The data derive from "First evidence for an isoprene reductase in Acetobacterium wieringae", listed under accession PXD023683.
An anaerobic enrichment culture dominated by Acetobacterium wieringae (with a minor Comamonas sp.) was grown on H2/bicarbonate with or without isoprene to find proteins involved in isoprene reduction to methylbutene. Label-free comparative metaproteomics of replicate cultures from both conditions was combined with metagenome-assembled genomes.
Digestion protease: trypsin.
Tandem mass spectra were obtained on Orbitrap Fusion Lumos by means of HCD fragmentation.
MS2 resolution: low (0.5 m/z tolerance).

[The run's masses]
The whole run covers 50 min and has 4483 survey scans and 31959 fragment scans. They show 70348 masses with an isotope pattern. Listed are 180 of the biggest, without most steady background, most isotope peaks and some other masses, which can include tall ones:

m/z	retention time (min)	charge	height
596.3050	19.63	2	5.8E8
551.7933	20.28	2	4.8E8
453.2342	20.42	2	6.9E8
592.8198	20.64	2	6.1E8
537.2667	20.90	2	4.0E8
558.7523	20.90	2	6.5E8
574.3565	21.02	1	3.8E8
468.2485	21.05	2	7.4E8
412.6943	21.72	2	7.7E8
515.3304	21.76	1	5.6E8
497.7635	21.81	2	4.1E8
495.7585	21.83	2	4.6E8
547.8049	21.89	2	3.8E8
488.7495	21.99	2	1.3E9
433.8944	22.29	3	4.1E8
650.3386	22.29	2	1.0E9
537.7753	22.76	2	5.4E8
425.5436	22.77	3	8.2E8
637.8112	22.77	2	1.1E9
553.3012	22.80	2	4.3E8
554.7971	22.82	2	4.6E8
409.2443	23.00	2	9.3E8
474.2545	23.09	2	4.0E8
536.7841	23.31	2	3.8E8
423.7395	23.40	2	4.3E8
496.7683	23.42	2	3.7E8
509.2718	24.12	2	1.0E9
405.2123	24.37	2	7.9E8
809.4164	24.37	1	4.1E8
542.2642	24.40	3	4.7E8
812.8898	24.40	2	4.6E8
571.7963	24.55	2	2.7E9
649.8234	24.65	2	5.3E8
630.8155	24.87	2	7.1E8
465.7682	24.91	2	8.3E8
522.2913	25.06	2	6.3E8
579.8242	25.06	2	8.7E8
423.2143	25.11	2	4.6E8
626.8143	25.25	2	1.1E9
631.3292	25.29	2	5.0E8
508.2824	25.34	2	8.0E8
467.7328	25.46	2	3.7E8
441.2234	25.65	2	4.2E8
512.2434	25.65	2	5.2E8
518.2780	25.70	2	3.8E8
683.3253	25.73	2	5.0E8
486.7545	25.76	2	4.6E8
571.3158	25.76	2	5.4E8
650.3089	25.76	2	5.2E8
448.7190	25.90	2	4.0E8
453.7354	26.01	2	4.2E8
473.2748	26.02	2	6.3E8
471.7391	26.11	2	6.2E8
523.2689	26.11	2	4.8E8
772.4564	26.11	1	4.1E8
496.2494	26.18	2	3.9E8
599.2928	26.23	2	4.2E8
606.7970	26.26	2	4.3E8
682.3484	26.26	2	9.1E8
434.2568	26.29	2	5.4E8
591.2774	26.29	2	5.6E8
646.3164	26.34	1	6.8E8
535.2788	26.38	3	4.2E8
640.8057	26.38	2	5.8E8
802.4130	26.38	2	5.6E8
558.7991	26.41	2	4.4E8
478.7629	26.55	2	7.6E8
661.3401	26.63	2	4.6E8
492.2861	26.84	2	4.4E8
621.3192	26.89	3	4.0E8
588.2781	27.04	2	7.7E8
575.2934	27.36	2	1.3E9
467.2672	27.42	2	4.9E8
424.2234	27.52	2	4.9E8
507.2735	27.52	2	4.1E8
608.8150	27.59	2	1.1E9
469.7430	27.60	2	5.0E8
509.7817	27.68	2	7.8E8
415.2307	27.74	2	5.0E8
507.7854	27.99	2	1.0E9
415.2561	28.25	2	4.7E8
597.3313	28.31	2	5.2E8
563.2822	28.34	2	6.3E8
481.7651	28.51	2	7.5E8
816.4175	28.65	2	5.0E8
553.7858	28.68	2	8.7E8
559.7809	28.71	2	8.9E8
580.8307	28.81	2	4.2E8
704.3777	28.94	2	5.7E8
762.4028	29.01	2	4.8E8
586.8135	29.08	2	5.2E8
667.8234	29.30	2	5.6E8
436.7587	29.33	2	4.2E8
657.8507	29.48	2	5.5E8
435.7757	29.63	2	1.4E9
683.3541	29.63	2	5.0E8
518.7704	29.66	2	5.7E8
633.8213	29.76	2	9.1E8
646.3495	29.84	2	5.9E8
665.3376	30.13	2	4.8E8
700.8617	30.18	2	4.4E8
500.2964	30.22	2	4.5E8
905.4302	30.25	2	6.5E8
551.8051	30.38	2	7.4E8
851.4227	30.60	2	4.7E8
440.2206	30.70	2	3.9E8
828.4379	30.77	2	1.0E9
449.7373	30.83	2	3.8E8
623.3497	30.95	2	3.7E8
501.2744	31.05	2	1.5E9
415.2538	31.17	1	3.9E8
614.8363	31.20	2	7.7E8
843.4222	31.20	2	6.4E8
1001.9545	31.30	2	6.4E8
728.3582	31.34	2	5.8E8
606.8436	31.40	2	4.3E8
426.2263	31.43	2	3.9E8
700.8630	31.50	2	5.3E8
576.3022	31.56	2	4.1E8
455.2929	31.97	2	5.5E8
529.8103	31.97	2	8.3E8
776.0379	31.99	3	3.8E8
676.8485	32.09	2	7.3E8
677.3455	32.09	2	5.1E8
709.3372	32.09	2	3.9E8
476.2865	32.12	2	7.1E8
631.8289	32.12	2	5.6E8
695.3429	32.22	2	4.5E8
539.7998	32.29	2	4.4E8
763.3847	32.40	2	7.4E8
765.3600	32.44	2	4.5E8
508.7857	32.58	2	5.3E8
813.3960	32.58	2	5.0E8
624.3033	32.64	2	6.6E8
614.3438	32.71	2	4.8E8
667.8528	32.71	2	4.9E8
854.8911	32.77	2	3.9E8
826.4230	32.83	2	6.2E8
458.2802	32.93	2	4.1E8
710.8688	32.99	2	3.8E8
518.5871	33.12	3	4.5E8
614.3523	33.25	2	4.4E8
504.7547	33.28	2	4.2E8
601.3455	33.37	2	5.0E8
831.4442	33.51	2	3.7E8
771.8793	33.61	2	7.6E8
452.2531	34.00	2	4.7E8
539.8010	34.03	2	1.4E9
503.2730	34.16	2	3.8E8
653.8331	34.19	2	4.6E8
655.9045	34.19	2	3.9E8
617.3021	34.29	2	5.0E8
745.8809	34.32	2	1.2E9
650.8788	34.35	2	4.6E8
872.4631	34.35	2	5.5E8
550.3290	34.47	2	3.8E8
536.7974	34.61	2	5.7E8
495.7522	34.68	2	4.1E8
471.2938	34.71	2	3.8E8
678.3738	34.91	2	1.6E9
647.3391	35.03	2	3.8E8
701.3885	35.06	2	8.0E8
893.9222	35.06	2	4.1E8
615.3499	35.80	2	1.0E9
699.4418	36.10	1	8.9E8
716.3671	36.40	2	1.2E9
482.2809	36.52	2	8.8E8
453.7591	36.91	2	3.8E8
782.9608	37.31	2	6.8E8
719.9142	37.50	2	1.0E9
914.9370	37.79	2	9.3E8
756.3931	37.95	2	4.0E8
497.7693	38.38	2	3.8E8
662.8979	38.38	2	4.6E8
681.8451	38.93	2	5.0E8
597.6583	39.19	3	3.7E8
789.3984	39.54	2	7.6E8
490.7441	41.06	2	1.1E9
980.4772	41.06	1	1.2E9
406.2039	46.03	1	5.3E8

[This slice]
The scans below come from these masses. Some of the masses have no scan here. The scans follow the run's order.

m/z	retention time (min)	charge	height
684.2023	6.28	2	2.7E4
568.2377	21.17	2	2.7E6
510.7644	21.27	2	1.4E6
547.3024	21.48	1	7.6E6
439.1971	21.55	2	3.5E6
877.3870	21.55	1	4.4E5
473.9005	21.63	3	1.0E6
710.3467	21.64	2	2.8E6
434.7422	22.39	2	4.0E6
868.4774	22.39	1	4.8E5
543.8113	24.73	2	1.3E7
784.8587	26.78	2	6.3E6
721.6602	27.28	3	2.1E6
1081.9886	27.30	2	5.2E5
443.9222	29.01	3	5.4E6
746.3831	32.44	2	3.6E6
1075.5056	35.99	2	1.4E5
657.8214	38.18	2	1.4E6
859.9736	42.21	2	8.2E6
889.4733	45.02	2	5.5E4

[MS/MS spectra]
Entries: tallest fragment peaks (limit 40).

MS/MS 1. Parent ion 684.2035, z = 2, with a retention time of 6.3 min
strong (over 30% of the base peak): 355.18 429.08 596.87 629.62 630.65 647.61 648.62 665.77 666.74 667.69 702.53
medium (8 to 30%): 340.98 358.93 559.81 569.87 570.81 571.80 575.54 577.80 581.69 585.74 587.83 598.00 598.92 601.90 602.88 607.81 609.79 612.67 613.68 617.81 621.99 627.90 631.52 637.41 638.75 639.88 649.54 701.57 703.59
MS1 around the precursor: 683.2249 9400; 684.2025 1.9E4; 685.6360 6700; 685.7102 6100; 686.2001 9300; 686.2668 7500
Marked peaks: -
Match: no reliable match

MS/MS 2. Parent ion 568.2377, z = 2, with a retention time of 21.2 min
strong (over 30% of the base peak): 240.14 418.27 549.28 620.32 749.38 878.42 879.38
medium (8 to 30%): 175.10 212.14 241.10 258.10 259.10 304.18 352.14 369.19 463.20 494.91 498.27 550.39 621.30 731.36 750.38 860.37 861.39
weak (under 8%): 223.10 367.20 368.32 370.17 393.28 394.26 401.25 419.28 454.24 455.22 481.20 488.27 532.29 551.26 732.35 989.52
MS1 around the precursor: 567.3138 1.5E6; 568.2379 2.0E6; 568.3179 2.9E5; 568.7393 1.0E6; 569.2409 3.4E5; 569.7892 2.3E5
Marked peaks: y1 +R 175.10, y2 +E 304.18, y3 +N 418.27, y4 +M 549.28, y5 +A 620.32, y6 +E 749.38, y7 +E 878.42, b2 +EQ 258.10, y3-17 401.25, y4-17 532.29, y6-18 731.36, y7-18 860.37, y8-17 989.52, y8-18^2+ 494.91, b2-18 240.14, b3-18 369.19, b4-18 498.27, a4 488.27, y3 isotope 419.28, y4 isotope 550.39, y5 isotope 621.30, y6 isotope 750.38, y7 isotope 879.38
Match: EQEEAMNER (secure, 99%)

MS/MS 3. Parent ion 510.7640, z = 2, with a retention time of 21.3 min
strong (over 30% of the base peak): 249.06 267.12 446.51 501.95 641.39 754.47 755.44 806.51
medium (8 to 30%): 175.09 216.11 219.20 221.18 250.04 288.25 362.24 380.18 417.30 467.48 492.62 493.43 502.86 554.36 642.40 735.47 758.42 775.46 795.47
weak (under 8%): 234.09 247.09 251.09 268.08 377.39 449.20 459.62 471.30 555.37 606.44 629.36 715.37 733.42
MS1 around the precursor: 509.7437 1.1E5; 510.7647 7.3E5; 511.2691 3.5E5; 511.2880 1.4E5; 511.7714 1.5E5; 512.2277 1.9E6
Marked peaks: y1 +R 175.09, y2 +I 288.25, y3 +E 417.30, y4 +H 554.36, y5 +S 641.39, y6 +L 754.47, y7^2+ +H 446.51, b2 +EH 267.12, b3 +L 380.18, b6 +SHE 733.42, b2-18 249.06, b3-18 362.24, b4-18 449.20, b6-18 715.37, precursor-18^2+ 501.95, y4 isotope 555.37, y5 isotope 642.40, y6 isotope 755.44
Match: EHLSHEIR (secure, 99%)

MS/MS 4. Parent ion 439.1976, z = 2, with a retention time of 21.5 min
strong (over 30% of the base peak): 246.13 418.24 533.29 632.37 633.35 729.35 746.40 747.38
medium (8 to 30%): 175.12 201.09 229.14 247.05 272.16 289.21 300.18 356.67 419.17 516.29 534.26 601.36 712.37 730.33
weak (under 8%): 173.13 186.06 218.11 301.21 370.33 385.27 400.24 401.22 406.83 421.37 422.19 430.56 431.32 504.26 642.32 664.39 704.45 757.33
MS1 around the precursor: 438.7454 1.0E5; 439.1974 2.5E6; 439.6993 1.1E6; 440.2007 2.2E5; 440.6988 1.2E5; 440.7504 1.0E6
Marked peaks: y1 +R 175.12, y2 +N 289.21, y3 +E 418.24, y4 +D 533.29, y5 +V 632.37, y6 +N 746.40, b2 +MN 246.13, y2-17 272.16, y3-18 400.24, y4-17 516.29, y6-17 729.35, b2-17 229.14, a2 218.11, y3 isotope 419.17, y4 isotope 534.26, y5 isotope 633.35, y6-17 isotope 730.33, y6 isotope 747.38
Match: MNVDENR (probable, 90%)

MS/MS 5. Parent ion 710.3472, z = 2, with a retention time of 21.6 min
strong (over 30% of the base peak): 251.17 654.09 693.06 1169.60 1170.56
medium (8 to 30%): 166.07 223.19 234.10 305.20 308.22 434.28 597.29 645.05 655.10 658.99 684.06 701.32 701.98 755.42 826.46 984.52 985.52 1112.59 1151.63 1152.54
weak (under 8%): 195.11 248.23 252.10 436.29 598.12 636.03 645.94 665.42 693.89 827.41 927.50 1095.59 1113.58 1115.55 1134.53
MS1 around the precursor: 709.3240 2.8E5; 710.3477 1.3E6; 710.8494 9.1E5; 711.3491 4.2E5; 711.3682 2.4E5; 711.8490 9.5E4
Marked peaks: y2 +TK 248.23, y3 +G 305.20, y4 +E 434.28, y5 +Y 597.29, y7 +TG 755.42, y8 +A 826.46, y9 +T 927.50, y10 +G 984.52, y11 +Q 1112.59, y12 +G 1169.60, y13^2+ +H 654.09, b2 +LH 251.17, b3 +G 308.22, b4 +Q 436.29, b7 +GTA 665.42, b11 1115.55, y11-17 1095.59, y12-18 1151.63, y12-17 1152.54, y13-18^2+ 645.05, a2 223.19, precursor-18^2+ 701.32, y5 isotope 598.12, y8 isotope 827.41, y10 isotope 985.52, y11 isotope 1113.58, y12 isotope 1170.56
Match: LHGQGTATGYEGTK (secure, 99%)

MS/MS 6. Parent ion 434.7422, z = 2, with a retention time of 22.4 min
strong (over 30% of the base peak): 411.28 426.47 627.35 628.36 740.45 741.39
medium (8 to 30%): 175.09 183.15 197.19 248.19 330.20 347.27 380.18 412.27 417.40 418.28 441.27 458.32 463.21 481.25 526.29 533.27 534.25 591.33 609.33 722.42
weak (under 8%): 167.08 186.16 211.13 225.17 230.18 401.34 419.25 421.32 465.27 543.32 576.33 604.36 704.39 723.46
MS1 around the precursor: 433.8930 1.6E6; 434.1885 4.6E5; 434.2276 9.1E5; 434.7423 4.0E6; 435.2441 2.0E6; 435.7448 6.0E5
Marked peaks: y2 +TK 248.19, y3 +Y 411.28, y4 +D 526.29, y5 +T 627.35, y6 +I 740.45, b4 458.32, b6 +YT 722.42, y2-18 230.18, y5-18 609.33, b2-17 225.17, b4-17 441.27, b5-17 604.36, b6-18 704.39, y3 isotope 412.27, y5 isotope 628.36, y6 isotope 741.39
Match: KITDYTK (secure, 99%)

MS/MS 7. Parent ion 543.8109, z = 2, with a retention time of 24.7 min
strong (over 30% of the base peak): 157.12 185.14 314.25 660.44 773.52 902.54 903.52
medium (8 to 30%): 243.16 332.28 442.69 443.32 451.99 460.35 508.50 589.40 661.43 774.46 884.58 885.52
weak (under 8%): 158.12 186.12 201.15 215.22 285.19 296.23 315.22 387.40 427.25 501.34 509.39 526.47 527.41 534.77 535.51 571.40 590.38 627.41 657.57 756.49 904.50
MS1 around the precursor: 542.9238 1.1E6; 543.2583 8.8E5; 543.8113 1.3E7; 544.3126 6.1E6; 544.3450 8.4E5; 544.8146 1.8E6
Marked peaks: y3 +GKK 332.28, y4 +Q 460.35, y5 +E 589.40, y6 +A 660.44, y7 +L 773.52, y7^2+ 387.40, y8 +E 902.54, y8^2+ 451.99, y9^2+ +L 508.50, b2 +AL 185.14, b3 +E 314.25, b4 +L 427.25, b6 +AE 627.41, y4-17 443.32, y5-18 571.40, y7-17 756.49, y8-18 884.58, b3-18 296.23, a2 157.12, precursor-18^2+ 534.77, y5 isotope 590.38, y6 isotope 661.43, y7 isotope 774.46, y8 isotope 903.52
Match: ALELAEQGKK (secure, 99%)

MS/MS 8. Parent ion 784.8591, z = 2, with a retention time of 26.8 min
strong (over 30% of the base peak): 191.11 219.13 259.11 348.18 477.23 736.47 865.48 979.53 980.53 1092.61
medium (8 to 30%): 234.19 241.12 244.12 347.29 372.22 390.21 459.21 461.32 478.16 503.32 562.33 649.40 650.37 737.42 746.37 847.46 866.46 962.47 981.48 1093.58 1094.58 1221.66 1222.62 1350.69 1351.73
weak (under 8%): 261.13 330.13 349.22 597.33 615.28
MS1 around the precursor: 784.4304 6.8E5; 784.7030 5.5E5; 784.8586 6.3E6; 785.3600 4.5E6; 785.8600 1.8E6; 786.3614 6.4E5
Marked peaks: y2 +SK 234.19, y3 +I 347.29, y4 +N 461.32, y5 +T 562.33, y6 +S 649.40, y7 +S 736.47, y8 +E 865.48, y9 +N 979.53, y10 +I 1092.61, y11 +E 1221.66, y12 +E 1350.69, b2 +SM 219.13, b3 +E 348.18, b4 +E 477.23, y8-18 847.46, y9-17 962.47, b3-18 330.13, b4-18 459.21, a2 191.11, b4 isotope 478.16, y6 isotope 650.37, y7 isotope 737.42, y8 isotope 866.46, y9 isotope 980.53, y10 isotope 1093.58, y12 isotope 1351.73
Match: SMEEINESSTNISK (secure, 99%)

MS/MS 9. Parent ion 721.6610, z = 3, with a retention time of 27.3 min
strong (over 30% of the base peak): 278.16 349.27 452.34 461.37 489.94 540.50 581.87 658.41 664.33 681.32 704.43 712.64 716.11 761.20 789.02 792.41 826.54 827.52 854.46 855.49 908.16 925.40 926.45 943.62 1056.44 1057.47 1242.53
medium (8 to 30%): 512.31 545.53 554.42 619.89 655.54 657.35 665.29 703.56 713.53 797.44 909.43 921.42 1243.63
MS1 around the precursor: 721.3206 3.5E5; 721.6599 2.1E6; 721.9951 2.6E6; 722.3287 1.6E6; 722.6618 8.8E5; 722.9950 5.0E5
Marked peaks: y2 +MK 278.16, y3 +A 349.27, y4 +Y 512.31, y7 +GPM 797.44, y8 +G 854.46, y9 +A 925.40, y10 +M 1056.44, y12 +GE 1242.53, b5 664.33, b6 +K 792.41, b7 +E 921.42, b7^2+ 461.37, b8^2+ +G 489.94, b9^2+ +E 554.42, b10^2+ +M 619.89, b11^2+ +A 655.54, b13^2+ +GG 712.64, b14^2+ +P 761.20, b15^2+ +M 826.54, b16^2+ +Y 908.16, b17^2+ +A 943.62, b13-18^2+ 703.56, b9-18^2+ or b15-18^3+ 545.53, b5 isotope 665.29, y8 isotope 855.49, y9 isotope 926.45, y10 isotope 1057.47, y12 isotope 1243.63
Match: YRETNKEGEMAGGPMYAMK (secure, 99%)

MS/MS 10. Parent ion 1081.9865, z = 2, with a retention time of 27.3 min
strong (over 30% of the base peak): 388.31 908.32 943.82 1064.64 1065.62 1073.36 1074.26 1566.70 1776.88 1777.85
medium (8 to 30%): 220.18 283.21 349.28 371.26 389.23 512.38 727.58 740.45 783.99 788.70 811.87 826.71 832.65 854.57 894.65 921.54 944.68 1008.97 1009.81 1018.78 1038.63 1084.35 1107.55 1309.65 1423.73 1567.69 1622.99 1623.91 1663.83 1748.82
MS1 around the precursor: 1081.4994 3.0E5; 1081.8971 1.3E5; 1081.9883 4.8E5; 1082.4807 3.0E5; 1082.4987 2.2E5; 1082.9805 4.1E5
Same neutral mass as scan 9, in a different charge state and at about the same time. The peaks in common include that scan's b7, b15^2+, b17^2+, y3, y4 and y8.
Marked peaks: y3 +AMK 349.28, y4 +Y 512.38, y6 +PM 740.45, y8 +GG 854.57, b7 921.54, b9 +GE 1107.55, b11 +MA 1309.65, b13 +GG 1423.73, b15^2+ +PM 826.71, b17^2+ +YA 943.82, b18^2+ +M 1008.97, precursor-18^2+ 1073.36
Match: YRETNKEGEMAGGPMYAMK (probable, 90%)

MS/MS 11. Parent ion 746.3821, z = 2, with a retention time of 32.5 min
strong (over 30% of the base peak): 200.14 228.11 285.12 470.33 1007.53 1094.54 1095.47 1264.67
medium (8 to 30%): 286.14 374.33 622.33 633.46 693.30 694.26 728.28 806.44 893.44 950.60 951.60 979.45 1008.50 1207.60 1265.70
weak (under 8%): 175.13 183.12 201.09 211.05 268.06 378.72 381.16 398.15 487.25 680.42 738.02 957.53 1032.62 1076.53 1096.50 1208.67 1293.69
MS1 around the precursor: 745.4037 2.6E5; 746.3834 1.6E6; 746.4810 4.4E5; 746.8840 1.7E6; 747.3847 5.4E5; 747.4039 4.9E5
Marked peaks: y1 +R 175.13, y5 622.33, y6 +A 693.30, y7 +L 806.44, y8 +S 893.44, y9 +G 950.60, y10 +G 1007.53, y11 +S 1094.54, y12 +L 1207.60, y13 +G 1264.67, b2 +NL 228.11, b3 +G 285.12, b4 +L 398.15, y11-18 1076.53, y14-18^2+ 680.42, b2-17 211.05, b3-17 268.06, b4-17 381.16, a2 200.14, y6 isotope 694.26, y9 isotope 951.60, y10 isotope 1008.50, y11 isotope 1095.47, y12 isotope 1208.67, y13 isotope 1265.70
Match: NLGLSGGSLATSMQR (secure, 99%)

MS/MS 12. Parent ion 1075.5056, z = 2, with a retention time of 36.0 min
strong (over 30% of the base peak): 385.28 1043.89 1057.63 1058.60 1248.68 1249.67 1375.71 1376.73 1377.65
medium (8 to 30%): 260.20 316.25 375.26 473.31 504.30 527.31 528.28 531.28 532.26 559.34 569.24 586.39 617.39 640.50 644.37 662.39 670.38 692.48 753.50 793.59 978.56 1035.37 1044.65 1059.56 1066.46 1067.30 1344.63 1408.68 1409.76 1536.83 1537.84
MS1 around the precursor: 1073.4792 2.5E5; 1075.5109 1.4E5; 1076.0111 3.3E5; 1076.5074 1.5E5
Marked peaks: y6 559.34, y15 1375.71, b5 531.28, b6 +M 662.39, y7-17 670.38, b6-18 644.37, precursor-18^2+ 1066.46, y15 isotope 1376.73
Match: ASQMIMIPGGFSAGDQPNGSGK (uncertain, 60%) / YSSYLKDDTEAM(ox)IIEDLK (outside chance, 15%)
The evidence is split between these peptides.

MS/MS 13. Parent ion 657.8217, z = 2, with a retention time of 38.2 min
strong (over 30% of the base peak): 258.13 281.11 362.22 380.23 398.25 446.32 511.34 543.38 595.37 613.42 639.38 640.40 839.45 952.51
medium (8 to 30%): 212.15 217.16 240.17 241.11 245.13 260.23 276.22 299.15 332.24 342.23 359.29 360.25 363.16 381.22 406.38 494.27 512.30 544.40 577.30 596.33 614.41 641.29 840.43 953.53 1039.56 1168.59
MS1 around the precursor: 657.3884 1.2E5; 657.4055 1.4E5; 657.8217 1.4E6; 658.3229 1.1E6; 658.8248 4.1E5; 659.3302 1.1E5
Marked peaks: y2 +EQ 276.22, y3 +S 363.16, b5 595.37, b7 +PF 839.45, b8 +L 952.51, b9 +S 1039.56, b10 +E 1168.59, y2-18 258.13, b5-18 577.30, b5 isotope 596.33, b7 isotope 840.43, b8 isotope 953.53
Match: FGFKDPFLSEQ (probable, 85%)

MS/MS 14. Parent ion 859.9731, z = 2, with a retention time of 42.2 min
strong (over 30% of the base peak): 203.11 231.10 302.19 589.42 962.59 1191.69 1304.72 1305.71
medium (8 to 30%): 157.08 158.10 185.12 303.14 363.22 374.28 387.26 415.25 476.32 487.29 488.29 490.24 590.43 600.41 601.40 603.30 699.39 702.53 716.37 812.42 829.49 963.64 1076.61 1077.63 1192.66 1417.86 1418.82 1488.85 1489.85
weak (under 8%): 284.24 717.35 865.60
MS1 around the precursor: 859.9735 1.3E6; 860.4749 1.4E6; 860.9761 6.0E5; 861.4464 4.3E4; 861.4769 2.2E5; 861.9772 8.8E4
Marked peaks: y3 +TDK 363.22, y4 +I 476.32, y5 +L 589.42, y6 +I 702.53, y7 +Y 865.60, y8 +P 962.59, y9 +N 1076.61, y10 +D 1191.69, y11 +L 1304.72, y12 +I 1417.86, y13 +A 1488.85, b2 +MV 231.10, b3 +A 302.19, b4 +I 415.25, b3-18 284.24, a2 203.11, a4 387.26, y5 isotope 590.43, y8 isotope 963.64, y9 isotope 1077.63, y10 isotope 1192.66, y11 isotope 1305.71, y12 isotope 1418.82, y13 isotope 1489.85
Match: MVAILDNPYILITDK (secure, 99%)

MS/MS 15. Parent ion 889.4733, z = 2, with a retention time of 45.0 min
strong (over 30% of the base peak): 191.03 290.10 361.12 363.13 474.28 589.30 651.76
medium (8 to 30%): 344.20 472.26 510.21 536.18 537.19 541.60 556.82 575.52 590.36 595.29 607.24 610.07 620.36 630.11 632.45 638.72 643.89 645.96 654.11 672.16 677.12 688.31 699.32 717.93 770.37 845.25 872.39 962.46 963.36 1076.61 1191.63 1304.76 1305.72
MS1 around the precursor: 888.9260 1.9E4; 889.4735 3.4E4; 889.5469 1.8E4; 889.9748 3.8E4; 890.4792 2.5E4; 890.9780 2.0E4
Compared with scan 14, this peptide measures about 59.00 Da heavier. Recurring here: scan 14's y3, y5, y8, y9, y10 and y11. Moved by the same mass: that scan's b2 to 290.10, b3 to 361.12, b4 to 474.28.
Marked peaks: y3 +TDK 363.13, y5 +LI 589.30, y8 +PYI 962.46, y9 +N 1076.61, y10 +D 1191.63, y11 +L 1304.76, b1 +(carb)-M(ox) 191.03, b2 +V 290.10, b3 +A 361.12, b4 +I 474.28, y11-18^2+ 643.89, y8 isotope 963.36, y11 isotope 1305.72
Match: (carb)-M(ox)VAILDNPYILITDK (probable, 90%)

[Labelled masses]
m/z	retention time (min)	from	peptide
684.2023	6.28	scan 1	unassigned
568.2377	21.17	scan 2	EQEEAMNER
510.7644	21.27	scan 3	EHLSHEIR
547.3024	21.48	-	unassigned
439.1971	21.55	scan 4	MNVDENR
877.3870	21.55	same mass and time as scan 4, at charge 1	MNVDENR
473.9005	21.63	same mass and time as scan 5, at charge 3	LHGQGTATGYEGTK
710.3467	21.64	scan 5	LHGQGTATGYEGTK
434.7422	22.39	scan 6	KITDYTK
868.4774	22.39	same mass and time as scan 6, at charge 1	KITDYTK
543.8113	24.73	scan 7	ALELAEQGKK
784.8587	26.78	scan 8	SMEEINESSTNISK
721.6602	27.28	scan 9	YRETNKEGEMAGGPMYAMK
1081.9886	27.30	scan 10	YRETNKEGEMAGGPMYAMK
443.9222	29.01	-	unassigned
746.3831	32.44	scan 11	NLGLSGGSLATSMQR
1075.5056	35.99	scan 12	ASQMIMIPGGFSAGDQPNGSGK (uncertain)
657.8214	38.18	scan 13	FGFKDPFLSEQ
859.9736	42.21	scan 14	MVAILDNPYILITDK
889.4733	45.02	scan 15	(carb)-M(ox)VAILDNPYILITDK